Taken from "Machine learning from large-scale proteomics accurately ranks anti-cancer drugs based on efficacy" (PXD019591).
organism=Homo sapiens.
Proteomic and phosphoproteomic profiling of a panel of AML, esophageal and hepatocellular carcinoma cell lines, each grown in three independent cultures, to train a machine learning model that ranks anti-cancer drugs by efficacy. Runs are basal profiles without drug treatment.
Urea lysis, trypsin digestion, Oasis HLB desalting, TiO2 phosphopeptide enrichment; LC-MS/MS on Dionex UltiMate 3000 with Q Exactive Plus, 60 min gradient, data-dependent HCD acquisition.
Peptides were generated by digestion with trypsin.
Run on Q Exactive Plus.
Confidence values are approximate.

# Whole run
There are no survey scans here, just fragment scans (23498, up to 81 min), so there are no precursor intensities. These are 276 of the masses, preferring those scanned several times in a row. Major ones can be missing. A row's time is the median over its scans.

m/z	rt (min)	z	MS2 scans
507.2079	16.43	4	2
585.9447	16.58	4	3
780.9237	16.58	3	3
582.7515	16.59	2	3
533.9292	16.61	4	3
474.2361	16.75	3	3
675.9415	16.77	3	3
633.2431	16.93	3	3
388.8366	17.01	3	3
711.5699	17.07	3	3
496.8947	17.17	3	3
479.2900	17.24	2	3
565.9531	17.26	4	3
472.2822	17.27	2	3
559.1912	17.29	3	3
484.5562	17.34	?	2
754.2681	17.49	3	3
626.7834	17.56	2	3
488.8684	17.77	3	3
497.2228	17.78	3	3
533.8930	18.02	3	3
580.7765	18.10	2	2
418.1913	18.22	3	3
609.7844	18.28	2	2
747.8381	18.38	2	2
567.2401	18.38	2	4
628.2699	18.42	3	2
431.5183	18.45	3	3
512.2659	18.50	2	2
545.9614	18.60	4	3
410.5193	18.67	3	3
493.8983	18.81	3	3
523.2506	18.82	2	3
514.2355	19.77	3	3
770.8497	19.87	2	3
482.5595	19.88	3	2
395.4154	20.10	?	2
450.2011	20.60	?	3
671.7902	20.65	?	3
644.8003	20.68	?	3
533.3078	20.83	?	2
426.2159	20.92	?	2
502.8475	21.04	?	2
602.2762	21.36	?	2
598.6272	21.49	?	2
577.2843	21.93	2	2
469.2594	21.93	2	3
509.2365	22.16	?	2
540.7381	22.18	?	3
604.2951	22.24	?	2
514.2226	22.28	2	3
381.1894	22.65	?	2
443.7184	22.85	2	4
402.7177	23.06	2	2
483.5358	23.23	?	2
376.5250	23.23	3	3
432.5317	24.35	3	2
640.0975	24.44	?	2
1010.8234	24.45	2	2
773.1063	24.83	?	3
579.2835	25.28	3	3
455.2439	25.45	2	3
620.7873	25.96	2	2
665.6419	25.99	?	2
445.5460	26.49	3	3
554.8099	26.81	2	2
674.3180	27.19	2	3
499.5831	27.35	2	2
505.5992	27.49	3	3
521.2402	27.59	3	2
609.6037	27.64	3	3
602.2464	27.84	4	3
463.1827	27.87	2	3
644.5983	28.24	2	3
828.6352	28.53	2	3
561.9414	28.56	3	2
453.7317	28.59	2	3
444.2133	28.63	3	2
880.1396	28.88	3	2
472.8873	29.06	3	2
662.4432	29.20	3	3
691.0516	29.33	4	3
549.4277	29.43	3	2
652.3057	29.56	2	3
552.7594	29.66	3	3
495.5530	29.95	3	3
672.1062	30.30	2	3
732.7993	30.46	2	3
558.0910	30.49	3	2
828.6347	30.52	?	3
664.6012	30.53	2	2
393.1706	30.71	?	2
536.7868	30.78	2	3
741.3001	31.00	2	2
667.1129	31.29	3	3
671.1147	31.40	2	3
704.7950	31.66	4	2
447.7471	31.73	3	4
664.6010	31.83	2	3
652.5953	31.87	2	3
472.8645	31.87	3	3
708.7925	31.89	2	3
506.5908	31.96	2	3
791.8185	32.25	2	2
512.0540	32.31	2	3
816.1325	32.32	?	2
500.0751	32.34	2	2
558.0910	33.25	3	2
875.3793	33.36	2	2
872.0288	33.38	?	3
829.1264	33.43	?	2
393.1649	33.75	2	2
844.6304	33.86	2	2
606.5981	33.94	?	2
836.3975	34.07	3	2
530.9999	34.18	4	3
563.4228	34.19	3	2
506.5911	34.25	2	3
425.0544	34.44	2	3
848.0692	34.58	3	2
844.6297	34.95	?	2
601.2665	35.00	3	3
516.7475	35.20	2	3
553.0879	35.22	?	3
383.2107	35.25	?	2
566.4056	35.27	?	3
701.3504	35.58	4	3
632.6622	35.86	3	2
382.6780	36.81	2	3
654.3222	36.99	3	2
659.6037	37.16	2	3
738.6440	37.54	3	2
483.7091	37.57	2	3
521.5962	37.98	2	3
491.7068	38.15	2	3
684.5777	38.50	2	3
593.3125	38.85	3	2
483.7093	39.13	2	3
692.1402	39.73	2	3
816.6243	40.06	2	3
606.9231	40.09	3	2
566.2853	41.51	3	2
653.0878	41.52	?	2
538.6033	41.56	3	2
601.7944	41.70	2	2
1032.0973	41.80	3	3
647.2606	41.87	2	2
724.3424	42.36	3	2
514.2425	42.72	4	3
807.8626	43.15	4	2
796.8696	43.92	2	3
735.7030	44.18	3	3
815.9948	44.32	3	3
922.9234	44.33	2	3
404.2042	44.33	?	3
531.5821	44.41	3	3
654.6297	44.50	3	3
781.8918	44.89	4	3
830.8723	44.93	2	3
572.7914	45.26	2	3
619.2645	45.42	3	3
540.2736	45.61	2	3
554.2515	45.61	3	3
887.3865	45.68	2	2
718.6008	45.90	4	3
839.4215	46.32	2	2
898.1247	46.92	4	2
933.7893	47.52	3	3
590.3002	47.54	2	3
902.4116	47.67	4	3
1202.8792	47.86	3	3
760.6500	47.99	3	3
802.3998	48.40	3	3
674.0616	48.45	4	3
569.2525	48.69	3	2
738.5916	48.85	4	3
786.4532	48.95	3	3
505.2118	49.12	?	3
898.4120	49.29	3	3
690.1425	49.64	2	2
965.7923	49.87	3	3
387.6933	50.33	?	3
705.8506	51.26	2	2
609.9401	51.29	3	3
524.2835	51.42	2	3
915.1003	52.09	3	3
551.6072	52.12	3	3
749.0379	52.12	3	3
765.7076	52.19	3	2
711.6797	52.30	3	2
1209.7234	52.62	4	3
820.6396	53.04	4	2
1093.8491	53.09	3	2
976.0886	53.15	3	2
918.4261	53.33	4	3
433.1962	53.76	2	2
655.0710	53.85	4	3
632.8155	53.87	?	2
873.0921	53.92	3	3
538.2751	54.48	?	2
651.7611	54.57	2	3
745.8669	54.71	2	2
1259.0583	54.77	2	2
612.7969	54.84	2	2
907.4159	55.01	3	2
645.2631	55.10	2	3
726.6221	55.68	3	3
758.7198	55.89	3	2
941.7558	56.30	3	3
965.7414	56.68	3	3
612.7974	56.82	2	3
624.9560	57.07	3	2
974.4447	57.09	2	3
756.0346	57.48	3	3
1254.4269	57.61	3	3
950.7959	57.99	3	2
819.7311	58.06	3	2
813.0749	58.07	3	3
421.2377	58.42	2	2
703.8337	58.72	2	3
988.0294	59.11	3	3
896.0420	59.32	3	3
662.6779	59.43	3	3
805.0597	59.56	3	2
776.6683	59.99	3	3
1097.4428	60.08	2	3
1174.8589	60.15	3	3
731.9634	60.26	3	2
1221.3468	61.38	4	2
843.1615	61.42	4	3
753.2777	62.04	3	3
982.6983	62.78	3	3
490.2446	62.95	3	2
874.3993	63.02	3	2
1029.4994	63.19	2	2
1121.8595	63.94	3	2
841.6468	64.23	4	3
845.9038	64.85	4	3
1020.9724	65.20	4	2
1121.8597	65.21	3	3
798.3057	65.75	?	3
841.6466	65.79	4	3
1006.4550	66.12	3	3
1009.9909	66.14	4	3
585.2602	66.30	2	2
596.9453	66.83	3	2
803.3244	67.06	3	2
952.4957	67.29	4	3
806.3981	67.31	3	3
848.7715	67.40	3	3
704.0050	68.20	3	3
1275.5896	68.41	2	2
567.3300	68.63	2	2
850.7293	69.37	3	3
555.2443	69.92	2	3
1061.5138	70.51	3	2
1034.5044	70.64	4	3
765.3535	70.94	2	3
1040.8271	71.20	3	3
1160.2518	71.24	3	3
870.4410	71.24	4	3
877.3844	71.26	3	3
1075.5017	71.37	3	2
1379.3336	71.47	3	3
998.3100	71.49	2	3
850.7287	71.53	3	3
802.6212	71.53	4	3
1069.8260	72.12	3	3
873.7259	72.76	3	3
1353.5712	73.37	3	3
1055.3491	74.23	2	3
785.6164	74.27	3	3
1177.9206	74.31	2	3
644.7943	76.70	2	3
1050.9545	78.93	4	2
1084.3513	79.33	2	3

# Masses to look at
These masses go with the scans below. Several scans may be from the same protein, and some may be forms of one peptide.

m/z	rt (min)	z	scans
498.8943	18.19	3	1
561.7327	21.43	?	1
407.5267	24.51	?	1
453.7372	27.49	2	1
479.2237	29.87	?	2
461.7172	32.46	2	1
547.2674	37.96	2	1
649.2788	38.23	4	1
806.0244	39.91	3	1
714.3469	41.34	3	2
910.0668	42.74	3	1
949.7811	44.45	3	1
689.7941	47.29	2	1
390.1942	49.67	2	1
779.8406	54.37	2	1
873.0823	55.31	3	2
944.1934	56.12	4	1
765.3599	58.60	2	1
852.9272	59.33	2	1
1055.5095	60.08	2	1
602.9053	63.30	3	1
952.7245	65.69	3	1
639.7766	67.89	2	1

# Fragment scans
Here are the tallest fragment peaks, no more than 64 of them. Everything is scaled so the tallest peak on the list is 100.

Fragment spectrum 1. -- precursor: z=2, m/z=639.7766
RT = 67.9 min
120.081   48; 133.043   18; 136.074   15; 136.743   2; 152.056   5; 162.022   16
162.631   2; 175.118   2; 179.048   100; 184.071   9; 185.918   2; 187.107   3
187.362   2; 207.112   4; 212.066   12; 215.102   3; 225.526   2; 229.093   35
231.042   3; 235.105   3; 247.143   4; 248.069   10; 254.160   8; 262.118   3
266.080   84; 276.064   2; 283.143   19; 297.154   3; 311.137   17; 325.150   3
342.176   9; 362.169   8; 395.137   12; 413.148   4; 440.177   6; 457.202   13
Sequence: NNIDVFYFSC[Carbamidomethyl]
How sure: high
Labelled peaks: 120.081 F immonium, 133.043 C(cam) immonium, 136.074 Y immonium, 179.048 y1, 187.107 int. DV-28, 207.112 int. FS-28, 212.066 b2-17, 215.102 int. DV, 229.093 b2, 235.105 int. FS, 247.143 int. VF, 248.069 y2-18, 266.080 y2, 283.143 int. FY-28, 311.137 int. FY, 325.150 b3-17, 342.176 b3, 362.169 int. DVF, 395.137 y3-18, 413.148 y3, 440.177 b4-17, 457.202 b4

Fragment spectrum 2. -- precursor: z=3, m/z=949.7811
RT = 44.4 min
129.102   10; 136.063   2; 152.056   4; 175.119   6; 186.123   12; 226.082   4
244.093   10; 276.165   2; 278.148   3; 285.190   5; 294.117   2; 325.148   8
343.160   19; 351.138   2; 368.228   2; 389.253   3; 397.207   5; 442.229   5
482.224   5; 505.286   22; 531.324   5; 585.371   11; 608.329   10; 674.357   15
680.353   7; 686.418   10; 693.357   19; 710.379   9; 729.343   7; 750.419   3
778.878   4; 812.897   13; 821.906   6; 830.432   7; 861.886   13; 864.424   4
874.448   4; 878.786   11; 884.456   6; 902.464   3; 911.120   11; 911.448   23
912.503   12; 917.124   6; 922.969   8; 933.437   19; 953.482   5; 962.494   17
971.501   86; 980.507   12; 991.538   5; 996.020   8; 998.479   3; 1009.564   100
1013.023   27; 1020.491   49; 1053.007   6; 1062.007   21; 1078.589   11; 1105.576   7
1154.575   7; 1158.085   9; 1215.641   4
Sequence: QDVVGKT[Phospho]PPSTTVGSHS[Phospho]PPETPVLTR
How sure: high
Labelled peaks: 175.119 y1, 186.123 y3-18^2, 226.082 b2-18, 244.093 b2, 276.165 y2, 285.190 int. VGK, 325.148 b3-18, 343.160 b3, 389.253 y3, 442.229 b4, 482.224 b5-17, 505.286 y9^2, 585.371 y5, 608.329 y11-98^2, 680.353 y13-98^2, 686.418 y6, 710.379 b7-98, 729.343 y13^2, 778.878 y14^2, 874.448 y17-98^2, 917.124 precursor-98^3, 922.969 y18-98^2, 971.501 y19-98^2, 1009.564 y9, 1020.491 y19^2, 1062.007 y20-98^2, 1078.589 y10-98, 1154.575 y22-98^2, 1215.641 y11-98

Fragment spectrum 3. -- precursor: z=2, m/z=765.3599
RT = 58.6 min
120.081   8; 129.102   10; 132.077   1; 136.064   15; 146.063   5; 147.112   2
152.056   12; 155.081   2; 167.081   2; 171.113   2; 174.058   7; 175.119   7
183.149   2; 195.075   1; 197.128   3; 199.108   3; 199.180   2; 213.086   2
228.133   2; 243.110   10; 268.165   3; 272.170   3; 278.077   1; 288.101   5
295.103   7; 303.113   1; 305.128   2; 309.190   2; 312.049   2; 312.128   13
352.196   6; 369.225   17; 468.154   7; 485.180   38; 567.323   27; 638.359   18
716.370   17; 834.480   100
Sequence: [Acetyl]-MNQS[Phospho]IPVAPTPPR
How sure: high
Labelled peaks: 146.063 a1, 171.113 int. VA, 174.058 b1, 175.119 y1, 197.128 int. PV, 199.108 int. PT, 243.110 int. NQ, 268.165 int. PVA, 272.170 y2, 288.101 b2, 352.196 y3-17, 369.225 y3, 485.180 b4-98, 567.323 y5, 638.359 y6, 716.370 precursor-98^2, 834.480 y8

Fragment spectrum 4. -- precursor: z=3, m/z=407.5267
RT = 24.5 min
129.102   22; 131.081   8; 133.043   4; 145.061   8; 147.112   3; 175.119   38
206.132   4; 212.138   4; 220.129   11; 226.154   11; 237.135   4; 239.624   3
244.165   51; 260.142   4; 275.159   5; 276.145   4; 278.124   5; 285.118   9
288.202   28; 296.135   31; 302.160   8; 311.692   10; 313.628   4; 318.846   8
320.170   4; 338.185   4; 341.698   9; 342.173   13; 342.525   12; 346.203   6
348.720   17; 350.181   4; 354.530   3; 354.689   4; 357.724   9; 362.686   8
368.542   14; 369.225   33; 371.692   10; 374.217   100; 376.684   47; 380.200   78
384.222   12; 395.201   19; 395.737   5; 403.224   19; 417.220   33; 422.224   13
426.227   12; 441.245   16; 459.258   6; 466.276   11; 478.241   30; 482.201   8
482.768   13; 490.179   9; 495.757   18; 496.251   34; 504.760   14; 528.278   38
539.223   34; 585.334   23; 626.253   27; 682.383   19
Sequence: SAHVTVSGGT[Phospho]PK
How sure: fairly high
Labelled peaks: 129.102 y1-18, 131.081 a2, 147.112 y1, 226.154 y2-18, 239.624 b5-18^2, 244.165 y2, 278.124 b3-18, 296.135 b3, 313.628 y6^2, 384.222 y4-98, 395.201 b4, 441.245 y5-98, 478.241 b5-18, 482.201 y4, 482.768 y10-98^2, 496.251 b5, 528.278 y6-98, 539.223 y5, 626.253 y6

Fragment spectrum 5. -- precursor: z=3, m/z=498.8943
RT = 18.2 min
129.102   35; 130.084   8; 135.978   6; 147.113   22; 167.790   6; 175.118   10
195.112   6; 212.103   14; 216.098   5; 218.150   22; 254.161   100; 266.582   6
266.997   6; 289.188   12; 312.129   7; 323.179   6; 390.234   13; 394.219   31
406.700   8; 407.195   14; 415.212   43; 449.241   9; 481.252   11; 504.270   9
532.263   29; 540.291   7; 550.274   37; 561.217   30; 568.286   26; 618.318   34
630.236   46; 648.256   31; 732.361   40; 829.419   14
Sequence: RPS[Phospho]ASSPNNNTAAK
How sure: high
Labelled peaks: 129.102 y1-18, 130.084 y1-17, 147.113 y1, 212.103 int. PN, 216.098 int. NT, 218.150 y2, 254.161 b2, 289.188 y3, 323.179 b3-98, 390.234 y4, 394.219 b4-98, 406.700 y8-17^2, 415.212 y8^2, 481.252 b5-98, 504.270 y5, 561.217 b5-18, 568.286 b6-98, 618.318 y6, 648.256 b6-18, 732.361 y7, 829.419 y8

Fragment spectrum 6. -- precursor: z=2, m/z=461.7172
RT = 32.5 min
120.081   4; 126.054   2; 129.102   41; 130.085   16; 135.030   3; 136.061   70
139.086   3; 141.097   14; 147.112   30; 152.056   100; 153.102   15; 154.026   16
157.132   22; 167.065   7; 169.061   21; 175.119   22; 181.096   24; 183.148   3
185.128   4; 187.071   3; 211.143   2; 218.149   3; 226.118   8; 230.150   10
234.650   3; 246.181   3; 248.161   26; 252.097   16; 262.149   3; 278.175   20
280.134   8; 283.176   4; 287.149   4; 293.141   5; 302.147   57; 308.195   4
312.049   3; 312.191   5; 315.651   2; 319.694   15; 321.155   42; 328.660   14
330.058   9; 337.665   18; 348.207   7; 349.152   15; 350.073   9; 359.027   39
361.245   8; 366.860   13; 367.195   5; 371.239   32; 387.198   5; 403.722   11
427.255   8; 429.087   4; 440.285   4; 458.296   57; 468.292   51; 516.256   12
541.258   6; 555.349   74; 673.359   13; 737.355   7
Sequence: EGT[Phospho]PPLTK
How sure: high
Labelled peaks: 129.102 y1-18, 130.085 y1-17, 147.112 y1, 169.061 b2-18, 187.071 b2, 230.150 y2-18, 248.161 y2, 278.175 y5^2, 308.195 int. PPL, 312.191 int. PLT, 319.694 y6-98^2, 348.207 y7-98^2, 350.073 b3-18, 361.245 y3, 440.285 y4-18, 458.296 y4, 555.349 y5

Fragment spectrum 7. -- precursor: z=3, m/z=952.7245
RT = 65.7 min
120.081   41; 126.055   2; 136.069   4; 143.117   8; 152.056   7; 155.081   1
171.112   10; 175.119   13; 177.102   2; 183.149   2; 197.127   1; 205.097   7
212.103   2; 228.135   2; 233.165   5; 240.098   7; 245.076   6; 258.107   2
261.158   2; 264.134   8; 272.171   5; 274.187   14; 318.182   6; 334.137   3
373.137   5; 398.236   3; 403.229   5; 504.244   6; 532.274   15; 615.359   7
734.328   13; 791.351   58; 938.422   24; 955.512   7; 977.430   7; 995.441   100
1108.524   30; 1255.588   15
Sequence: AVFGESGGGGGS[Phospho]GEDEQFLGFGSDEEVR
How sure: low
Close rivals: AVFGES[Phospho]GGGGGSGEDEQFLGFGSDEEVR [low]
Labelled peaks (first sequence): 120.081 F immonium, 143.117 a2, 171.112 b2, 175.119 y1, 177.102 int. FG-28, 205.097 int. FG, 233.165 int. FL-28, 240.098 int. EQ-18, 245.076 int. ED, 258.107 int. EQ, 261.158 int. FL, 274.187 y2, 318.182 b3, 334.137 int. FGE, 373.137 int. DEQ, 403.229 y3, 504.244 b5, 532.274 y4, 734.328 y6, 791.351 y7, 938.422 y8, 977.430 y9-18, 995.441 y9, 1108.524 y10, 1255.588 y11

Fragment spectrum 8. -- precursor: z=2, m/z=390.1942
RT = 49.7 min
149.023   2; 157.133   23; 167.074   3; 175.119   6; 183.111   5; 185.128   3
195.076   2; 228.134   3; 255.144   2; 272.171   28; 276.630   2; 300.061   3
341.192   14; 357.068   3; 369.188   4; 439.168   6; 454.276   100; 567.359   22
Sequence: AVLGS[Phospho]PR
How sure: low
Labelled peaks: 175.119 y1, 255.144 y2-17, 272.171 y2, 341.192 y3-98, 439.168 y3

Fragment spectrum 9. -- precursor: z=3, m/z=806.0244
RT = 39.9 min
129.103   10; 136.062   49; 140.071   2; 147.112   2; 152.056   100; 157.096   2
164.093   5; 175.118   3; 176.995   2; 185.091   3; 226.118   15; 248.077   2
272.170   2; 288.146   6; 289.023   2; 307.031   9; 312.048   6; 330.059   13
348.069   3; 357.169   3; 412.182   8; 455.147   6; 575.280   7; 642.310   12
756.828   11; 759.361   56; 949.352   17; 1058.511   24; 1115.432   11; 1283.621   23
Sequence: MRS[Phospho]PPGENPSPQGELPSPESSR
How sure: fairly high
Labelled peaks: 157.096 int. PS-28, 175.118 y1, 185.091 int. PS, 226.118 int. PQ, 288.146 b2, 357.169 b3-98, 412.182 int. PQGE, 455.147 b3, 575.280 y5, 642.310 y12^2, 759.361 y7, 949.352 b8, 1058.511 y10, 1115.432 b10-18, 1283.621 y12

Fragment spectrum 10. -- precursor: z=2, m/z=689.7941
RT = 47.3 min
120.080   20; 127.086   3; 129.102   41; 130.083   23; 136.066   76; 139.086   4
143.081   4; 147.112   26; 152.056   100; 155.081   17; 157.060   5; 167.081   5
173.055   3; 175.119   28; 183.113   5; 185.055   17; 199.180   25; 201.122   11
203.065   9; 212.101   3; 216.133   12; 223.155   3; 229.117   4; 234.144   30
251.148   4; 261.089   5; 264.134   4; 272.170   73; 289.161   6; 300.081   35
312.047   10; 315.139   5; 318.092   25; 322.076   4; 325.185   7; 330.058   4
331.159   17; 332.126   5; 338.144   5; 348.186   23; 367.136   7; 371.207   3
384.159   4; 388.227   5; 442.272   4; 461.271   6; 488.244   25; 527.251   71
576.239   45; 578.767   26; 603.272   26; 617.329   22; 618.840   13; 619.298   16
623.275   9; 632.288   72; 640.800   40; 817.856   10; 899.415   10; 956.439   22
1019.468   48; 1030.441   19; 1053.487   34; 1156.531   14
Sequence: no reliable match

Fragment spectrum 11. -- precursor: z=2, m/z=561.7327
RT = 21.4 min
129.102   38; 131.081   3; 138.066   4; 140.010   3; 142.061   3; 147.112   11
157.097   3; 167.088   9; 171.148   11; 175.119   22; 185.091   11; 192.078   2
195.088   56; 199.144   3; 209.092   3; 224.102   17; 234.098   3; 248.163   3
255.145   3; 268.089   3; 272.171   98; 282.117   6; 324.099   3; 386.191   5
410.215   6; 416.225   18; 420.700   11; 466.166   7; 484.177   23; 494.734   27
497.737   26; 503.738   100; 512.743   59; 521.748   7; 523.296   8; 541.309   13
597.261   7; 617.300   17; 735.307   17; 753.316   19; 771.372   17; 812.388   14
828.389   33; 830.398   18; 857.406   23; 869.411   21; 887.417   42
Sequence: HGSSDISS[Phospho]PR
How sure: fairly high
Close rivals: HGSSDIS[Phospho]SPR [very low]
Labelled peaks (first sequence): 175.119 y1, 195.088 b2, 255.145 y2-17, 272.171 y2, 282.117 b3, 466.166 b5-18, 484.177 b5, 512.743 precursor-98^2, 541.309 y5-98, 597.261 b6, 753.316 b8-98, 830.398 y8-98, 887.417 y9-98

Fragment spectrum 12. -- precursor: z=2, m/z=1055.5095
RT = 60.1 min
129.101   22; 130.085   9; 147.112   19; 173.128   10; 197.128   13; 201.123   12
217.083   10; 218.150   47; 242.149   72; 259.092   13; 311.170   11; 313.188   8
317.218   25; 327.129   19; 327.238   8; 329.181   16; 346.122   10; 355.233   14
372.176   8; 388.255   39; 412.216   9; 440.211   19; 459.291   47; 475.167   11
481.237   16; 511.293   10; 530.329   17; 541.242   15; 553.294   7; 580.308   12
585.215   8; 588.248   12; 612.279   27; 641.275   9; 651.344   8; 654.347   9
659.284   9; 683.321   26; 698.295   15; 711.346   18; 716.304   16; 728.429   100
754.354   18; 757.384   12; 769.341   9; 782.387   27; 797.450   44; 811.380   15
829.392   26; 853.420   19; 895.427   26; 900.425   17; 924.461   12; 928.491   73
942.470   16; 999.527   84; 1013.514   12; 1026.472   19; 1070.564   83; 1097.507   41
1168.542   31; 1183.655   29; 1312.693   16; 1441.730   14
Sequence: GAILSEEELAAMS[Phospho]PTAAAVAK
How sure: high
Labelled peaks: 129.101 y1-18, 130.085 y1-17, 147.112 y1, 201.123 y2-17, 217.083 int. SE, 218.150 y2, 242.149 b3, 259.092 int. EE, 313.188 int. AAAV, 317.218 y3, 327.238 a4, 346.122 int. SEE, 355.233 b4, 372.176 int. EEL, 388.255 y4, 412.216 int. PTAAA, 459.291 y5, 475.167 int. SEEE, 530.329 y6, 553.294 b6-18, 728.429 y8, 797.450 y9-98, 811.380 b8-18, 829.392 b8, 895.427 y9, 924.461 b9-18, 928.491 y10-98, 942.470 b9, 999.527 y11-98, 1013.514 b10, 1026.472 y10, 1070.564 y12-98, 1097.507 y11, 1168.542 y12, 1183.655 y13-98, 1312.693 y14-98, 1441.730 y15-98

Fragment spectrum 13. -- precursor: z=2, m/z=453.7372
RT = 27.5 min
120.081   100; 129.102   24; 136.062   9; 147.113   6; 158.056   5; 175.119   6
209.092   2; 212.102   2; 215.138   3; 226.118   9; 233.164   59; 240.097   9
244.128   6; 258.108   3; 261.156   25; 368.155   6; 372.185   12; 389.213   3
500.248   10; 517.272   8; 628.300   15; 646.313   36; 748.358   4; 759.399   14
Sequence: FLEQQNK
How sure: fairly high
Labelled peaks: 120.081 F immonium, 129.102 y1-18, 147.113 y1, 233.164 a2, 240.097 int. EQ-18, 244.128 y2-17, 258.108 int. EQ, 261.156 b2, 372.185 b3-18, 389.213 y3, 500.248 b4-18, 517.272 y4, 628.300 b5-18, 646.313 b5, 759.399 y6

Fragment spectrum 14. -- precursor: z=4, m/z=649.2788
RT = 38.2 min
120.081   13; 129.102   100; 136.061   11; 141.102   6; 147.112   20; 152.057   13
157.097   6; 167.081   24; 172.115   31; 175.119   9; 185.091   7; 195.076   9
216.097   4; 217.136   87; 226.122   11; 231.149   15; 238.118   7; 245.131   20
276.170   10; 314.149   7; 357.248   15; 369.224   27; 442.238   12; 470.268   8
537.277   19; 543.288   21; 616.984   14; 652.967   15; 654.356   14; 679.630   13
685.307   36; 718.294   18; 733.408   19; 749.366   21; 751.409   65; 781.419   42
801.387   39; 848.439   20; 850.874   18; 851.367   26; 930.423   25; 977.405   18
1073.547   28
Sequence: KFPSPPHS[Phospho]S[Phospho]N[Deamidated]GHSPQDTSTSPIK
How sure: medium
Labelled peaks: 120.081 F immonium, 129.102 y1-18, 147.112 y1, 276.170 b2, 357.248 y3, 537.277 y10^2, 654.356 b6, 733.408 y7, 848.439 y8, 1073.547 y10

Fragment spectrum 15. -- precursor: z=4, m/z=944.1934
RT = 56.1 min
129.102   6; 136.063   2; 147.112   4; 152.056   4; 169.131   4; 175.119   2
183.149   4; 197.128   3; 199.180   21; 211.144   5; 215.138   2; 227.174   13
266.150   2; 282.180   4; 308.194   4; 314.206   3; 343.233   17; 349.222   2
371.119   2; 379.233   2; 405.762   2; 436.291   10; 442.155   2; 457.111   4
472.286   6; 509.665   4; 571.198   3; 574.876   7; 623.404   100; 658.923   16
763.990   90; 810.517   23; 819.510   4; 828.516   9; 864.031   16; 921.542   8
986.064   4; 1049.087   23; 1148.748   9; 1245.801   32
Sequence: ILSS[Phospho]MGNDDKSS[Phospho]IAGS[Phospho]EDAEPLAPPIKPIKPVTR
How sure: very low
Close rivals: ILSS[Phospho]MGNDDKS[Phospho]SIAGS[Phospho]EDAEPLAPPIKPIKPVTR [very low]; ILSSMGNDDKS[Phospho]S[Phospho]IAGS[Phospho]EDAEPLAPPIKPIKPVTR [very low]
Labelled peaks (first sequence): 169.131 int. PV-28, 175.119 y1, 183.149 int. PL-28, 197.128 int. PV, 199.180 a2, 211.144 int. PL, 227.174 b2, 266.150 int. APP, 282.180 int. PLA, 308.194 int. PPI, 314.206 b3, 379.233 int. PLAP, 405.762 y7^2, 436.291 int. PPIK, 472.286 y4, 509.665 y14^3, 574.876 y10^2, 623.404 y11^2, 658.923 y12^2, 763.990 y14^2, 810.517 y7, 819.510 y15-18^2, 828.516 y15^2, 864.031 y16^2, 921.542 y17^2, 986.064 y18^2, 1049.087 y20-98^2, 1148.748 y10, 1245.801 y11

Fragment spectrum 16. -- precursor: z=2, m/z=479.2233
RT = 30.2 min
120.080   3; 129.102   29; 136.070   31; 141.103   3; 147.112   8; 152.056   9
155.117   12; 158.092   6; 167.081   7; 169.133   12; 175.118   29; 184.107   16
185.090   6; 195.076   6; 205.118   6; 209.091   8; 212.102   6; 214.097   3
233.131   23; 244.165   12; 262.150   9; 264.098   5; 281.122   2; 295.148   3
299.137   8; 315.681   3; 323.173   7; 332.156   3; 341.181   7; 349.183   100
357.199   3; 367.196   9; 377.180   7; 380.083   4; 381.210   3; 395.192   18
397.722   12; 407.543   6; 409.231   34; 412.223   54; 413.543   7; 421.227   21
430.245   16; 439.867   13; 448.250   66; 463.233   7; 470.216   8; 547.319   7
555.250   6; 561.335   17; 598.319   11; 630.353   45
Sequence: QTS[Phospho]LVSSR
How sure: fairly high
Labelled peaks: 158.092 y1-17, 175.118 y1, 212.102 b2-18, 262.150 y2, 299.137 b3-98, 315.681 y6-98^2, 332.156 y3-17, 349.183 y3, 380.083 b3-17, 448.250 y4, 470.216 precursor-18^2, 561.335 y5, 598.319 b6-98, 630.353 y6-98

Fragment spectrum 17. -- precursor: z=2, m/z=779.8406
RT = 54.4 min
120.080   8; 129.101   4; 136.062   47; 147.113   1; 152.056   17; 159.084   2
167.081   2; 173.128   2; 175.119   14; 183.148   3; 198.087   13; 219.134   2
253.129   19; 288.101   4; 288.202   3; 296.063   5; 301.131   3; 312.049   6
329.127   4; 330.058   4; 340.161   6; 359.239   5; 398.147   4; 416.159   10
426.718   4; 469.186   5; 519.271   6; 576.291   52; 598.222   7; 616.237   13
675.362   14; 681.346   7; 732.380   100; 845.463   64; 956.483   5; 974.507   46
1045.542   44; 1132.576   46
Sequence: AGS[Phospho]MSAELGVGC[Carbamidomethyl]ALR
How sure: high
Labelled peaks: 175.119 y1, 198.087 b3-98, 288.202 y2, 296.063 b3, 329.127 b4-98, 359.239 y3, 416.159 b5-98, 519.271 y4, 576.291 y5, 616.237 b7-98, 675.362 y6, 732.380 y7, 845.463 y8, 974.507 y9, 1045.542 y10, 1132.576 y11

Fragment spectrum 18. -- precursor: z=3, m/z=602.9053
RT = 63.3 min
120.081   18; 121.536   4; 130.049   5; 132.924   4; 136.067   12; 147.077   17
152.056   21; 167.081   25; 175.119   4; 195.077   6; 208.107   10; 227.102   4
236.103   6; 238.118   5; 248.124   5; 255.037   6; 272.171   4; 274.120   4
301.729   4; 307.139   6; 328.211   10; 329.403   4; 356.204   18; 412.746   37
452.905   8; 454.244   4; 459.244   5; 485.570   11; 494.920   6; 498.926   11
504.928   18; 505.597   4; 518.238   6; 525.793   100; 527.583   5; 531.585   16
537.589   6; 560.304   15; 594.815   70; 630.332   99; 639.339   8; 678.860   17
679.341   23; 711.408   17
Sequence: S[Phospho]S[Phospho]PASS[Phospho]PELPWRPR
How sure: medium
Close rivals: SS[Phospho]PAS[Phospho]S[Phospho]PELPWRPR [very low]; S[Phospho]SPAS[Phospho]S[Phospho]PELPWRPR [very low]
Labelled peaks (first sequence): 175.119 y1, 272.171 y2, 356.204 y5^2, 412.746 y6^2, 525.793 y8^2, 560.304 y9-98^2, 639.339 y11-98^2, 711.408 y5

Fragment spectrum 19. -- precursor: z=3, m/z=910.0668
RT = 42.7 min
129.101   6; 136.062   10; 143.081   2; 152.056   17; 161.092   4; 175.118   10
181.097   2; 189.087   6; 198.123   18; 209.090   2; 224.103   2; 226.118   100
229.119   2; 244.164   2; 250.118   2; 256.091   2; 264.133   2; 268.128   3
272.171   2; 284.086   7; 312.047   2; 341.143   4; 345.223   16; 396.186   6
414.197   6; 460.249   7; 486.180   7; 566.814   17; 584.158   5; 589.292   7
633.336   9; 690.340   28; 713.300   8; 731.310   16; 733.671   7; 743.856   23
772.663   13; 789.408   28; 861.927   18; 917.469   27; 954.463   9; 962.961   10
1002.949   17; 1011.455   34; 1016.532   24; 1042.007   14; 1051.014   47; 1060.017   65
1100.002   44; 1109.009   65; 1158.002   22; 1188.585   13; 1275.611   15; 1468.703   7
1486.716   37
Sequence: STPQPPS[Phospho]GKTT[Phospho]PNSGDVQVTEDAVR
How sure: medium
Close rivals: STPQPPS[Phospho]GKT[Phospho]TPNSGDVQVTEDAVR [very low]; STPQPPSGKT[Phospho]T[Phospho]PNSGDVQVTEDAVR [very low]
Labelled peaks (first sequence): 161.092 a2, 175.118 y1, 189.087 b2, 198.123 int. PQ-28, 226.118 int. PQ, 268.128 b3-18, 345.223 y3, 396.186 b4-18, 414.197 b4, 460.249 y4, 589.292 y5, 690.340 y6, 743.856 y14^2, 789.408 y7, 917.469 y8, 1016.532 y9, 1109.009 y21-98^2, 1158.002 y21^2, 1188.585 y11, 1275.611 y12, 1468.703 y14-18, 1486.716 y14

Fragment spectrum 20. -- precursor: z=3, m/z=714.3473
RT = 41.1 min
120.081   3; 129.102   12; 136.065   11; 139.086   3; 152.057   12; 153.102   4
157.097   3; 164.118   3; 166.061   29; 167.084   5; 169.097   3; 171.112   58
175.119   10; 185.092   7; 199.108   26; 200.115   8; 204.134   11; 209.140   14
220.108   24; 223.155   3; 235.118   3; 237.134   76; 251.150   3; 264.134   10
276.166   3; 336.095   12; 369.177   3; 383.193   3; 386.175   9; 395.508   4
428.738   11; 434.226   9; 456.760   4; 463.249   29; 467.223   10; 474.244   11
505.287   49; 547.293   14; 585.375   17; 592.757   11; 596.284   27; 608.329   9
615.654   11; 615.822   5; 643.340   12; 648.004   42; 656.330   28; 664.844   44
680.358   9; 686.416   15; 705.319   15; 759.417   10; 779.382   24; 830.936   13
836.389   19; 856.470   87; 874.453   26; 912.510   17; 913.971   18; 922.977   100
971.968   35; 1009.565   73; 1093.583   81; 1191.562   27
Relative to scan 2, the neutral mass is about 706.30 Da lighter. Shared peaks include that scan's y1, y2, y5, y6, y9 and y9^2.
Sequence: TPPSTTVGSHS[Phospho]PPETPVLTR
How sure: fairly high
Close rivals: TPPSTTVGS[Phospho]HSPPETPVLTR [very low]
Labelled peaks (first sequence): 171.112 a2, 175.119 y1, 199.108 b2, 276.166 y2, 383.193 b4, 456.760 y8^2, 505.287 y9^2, 585.375 y5, 608.329 y11-98^2, 680.358 y13-98^2, 686.416 y6, 830.936 y16-98^2, 874.453 y17-98^2, 912.510 y8, 922.977 y18-98^2, 971.968 y18^2, 1009.565 y9

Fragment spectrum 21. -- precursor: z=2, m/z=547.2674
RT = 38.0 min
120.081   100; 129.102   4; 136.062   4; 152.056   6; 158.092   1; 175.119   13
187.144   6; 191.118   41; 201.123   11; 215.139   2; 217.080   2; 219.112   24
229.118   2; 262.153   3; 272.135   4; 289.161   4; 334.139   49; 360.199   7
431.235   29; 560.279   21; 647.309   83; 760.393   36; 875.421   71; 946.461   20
Sequence: FADLSEAANR
How sure: high
Labelled peaks: 120.081 F immonium, 158.092 y1-17, 175.119 y1, 191.118 a2, 201.123 int. LS, 217.080 int. SE, 219.112 b2, 229.118 int. DL, 272.135 y2-17, 289.161 y2, 334.139 b3, 360.199 y3, 431.235 y4, 560.279 y5, 647.309 y6, 760.393 y7, 875.421 y8, 946.461 y9

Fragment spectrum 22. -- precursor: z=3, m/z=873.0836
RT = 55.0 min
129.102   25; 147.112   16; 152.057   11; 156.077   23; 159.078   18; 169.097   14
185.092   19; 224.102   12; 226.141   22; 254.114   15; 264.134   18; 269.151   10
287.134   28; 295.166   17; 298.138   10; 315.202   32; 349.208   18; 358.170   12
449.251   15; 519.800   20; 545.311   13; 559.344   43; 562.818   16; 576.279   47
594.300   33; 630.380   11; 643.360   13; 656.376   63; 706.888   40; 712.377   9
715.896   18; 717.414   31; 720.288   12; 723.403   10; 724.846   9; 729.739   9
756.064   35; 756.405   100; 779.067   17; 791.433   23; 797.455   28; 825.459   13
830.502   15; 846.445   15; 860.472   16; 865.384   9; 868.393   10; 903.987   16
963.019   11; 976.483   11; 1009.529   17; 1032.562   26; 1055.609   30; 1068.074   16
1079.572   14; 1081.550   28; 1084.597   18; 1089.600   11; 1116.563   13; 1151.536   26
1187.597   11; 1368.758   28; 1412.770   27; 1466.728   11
Sequence: TGQAGSLSGS[Phospho]PKPFS[Phospho]PQLSAPITTK
How sure: low
Close rivals: TGQAGSLS[Phospho]GSPKPFS[Phospho]PQLSAPITTK [very low]; TGQAGS[Phospho]LSGSPKPFS[Phospho]PQLSAPITTK [very low]
Labelled peaks (first sequence): 129.102 y1-18, 147.112 y1, 159.078 b2, 287.134 b3, 349.208 y3, 358.170 b4, 519.800 y10-17^2, 559.344 y5, 562.818 y11-98^2, 630.380 y6, 717.414 y7, 797.455 y15-98^2, 830.502 y8, 846.445 y15^2, 1009.529 y19-98^2, 1055.609 y10, 1081.550 y21-98^2, 1368.758 y13-98, 1466.728 y13

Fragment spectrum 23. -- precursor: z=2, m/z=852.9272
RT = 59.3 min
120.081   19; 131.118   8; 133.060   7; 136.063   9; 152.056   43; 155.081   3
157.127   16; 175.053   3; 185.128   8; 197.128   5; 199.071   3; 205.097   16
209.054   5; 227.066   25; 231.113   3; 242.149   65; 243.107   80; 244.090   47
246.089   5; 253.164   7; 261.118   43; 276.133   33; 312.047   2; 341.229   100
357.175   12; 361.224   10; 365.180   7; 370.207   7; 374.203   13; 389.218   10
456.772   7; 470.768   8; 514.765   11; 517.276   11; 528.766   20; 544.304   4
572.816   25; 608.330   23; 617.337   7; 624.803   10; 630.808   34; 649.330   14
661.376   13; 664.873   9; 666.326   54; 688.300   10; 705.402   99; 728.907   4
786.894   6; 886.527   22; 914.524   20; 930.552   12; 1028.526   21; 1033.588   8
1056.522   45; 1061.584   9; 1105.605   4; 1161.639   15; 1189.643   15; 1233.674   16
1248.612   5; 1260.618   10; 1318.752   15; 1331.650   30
Sequence: ALRPPTS[Phospho]PGVFGALQN
How sure: fairly high
Close rivals: ALRPPT[Phospho]SPGVFGALQN [very low]
Labelled peaks (first sequence): 120.081 F immonium, 133.060 y1, 155.081 int. PG, 185.128 b2, 205.097 int. FG, 242.149 int. LQ, 243.107 y2-18, 244.090 y2-17, 261.118 y2, 276.133 int. FGA, 341.229 b3, 357.175 y3-17, 370.207 int. GALQ, 374.203 y3, 389.218 int. FGAL, 528.766 b10^2, 617.337 b13-98^2, 630.808 b12^2, 649.330 y6, 666.326 b13^2, 705.402 b7-98, 786.894 b15^2, 1028.526 a10, 1056.522 b10, 1105.605 b11-98, 1233.674 b13-98, 1260.618 b12, 1331.650 b13

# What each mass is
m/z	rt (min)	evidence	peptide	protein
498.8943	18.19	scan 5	RPS[Phospho]ASSPNNNTAAK	PHF2
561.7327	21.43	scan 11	HGSSDISS[Phospho]PR (site uncertain)	BUD13
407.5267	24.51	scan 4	SAHVTVSGGT[Phospho]PK	NUSAP1
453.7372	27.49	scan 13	FLEQQNK	VIM (or a close relative)
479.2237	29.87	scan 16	QTS[Phospho]LVSSR	SNW1
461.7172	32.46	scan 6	EGT[Phospho]PPLTK	KMT2A
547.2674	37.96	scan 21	FADLSEAANR	VIM
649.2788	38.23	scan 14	KFPSPPHS[Phospho]S[Phospho]N[Deamidated]GHSPQDTSTSPIK (uncertain)	ZMYND8, if the peptide is right
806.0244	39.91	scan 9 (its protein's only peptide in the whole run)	MRS[Phospho]PPGENPSPQGELPSPESSR	ZNF496 (rests on one peptide)
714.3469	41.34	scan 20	TPPSTTVGSHS[Phospho]PPETPVLTR (site uncertain)	ZMYND8
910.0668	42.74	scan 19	STPQPPS[Phospho]GKTT[Phospho]PNSGDVQVTEDAVR (site uncertain)	GTF2F1
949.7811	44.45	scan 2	QDVVGKT[Phospho]PPSTTVGSHS[Phospho]PPETPVLTR	ZMYND8
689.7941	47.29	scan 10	not assigned	-
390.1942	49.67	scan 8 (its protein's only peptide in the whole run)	AVLGS[Phospho]PR (uncertain)	BCAN, if the peptide is right (rests on one peptide)
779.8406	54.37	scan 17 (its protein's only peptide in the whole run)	AGS[Phospho]MSAELGVGC[Carbamidomethyl]ALR	PLPBP (rests on one peptide)
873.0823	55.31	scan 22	TGQAGSLSGS[Phospho]PKPFS[Phospho]PQLSAPITTK (site uncertain)	ZMYND8
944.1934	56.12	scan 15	ILSS[Phospho]MGNDDKSS[Phospho]IAGS[Phospho]EDAEPLAPPIKPIKPVTR (only a guess)	KMT2A, if the peptide is right
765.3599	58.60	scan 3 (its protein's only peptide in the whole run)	[Acetyl]-MNQS[Phospho]IPVAPTPPR	IRF5 (rests on one peptide)
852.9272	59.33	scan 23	ALRPPTS[Phospho]PGVFGALQN (site uncertain)	PHF2
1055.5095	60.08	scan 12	GAILSEEELAAMS[Phospho]PTAAAVAK	TPR
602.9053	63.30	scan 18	S[Phospho]S[Phospho]PASS[Phospho]PELPWRPR (site uncertain)	FAM53C
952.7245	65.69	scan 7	AVFGESGGGGGS[Phospho]GEDEQFLGFGSDEEVR (site uncertain)	KMT2A
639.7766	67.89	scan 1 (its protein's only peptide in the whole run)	NNIDVFYFSC[Carbamidomethyl]	AP2B1 (rests on one peptide)

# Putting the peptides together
- Scans 2, 20 and 22: 3 peptides of MYND-type zinc finger-containing chromatin reader ZMYND8 (ZMYND8, Q9ULU4). These scans cover residues 481-505 and 740-765 of its 1186 residues. Scan 14 may belong here too.
- Scans 5 and 23: 2 peptides of Lysine-specific demethylase PHF2 (PHF2, O75151). These scans cover residues 649-664 and 1054-1067 of its 1096 residues.
- Scans 6 and 7: 2 peptides of Histone-lysine N-methyltransferase 2A (KMT2A, Q03164). These scans cover residues 131-158 and 335-342 of its 3969 residues. Scan 15 may belong here too.
- Scans 13 and 21: 2 peptides of Vimentin (VIM, P08670). These scans cover residues 123-129 and 295-304 of its 466 residues. 1 of the peptides could also come from a close relative.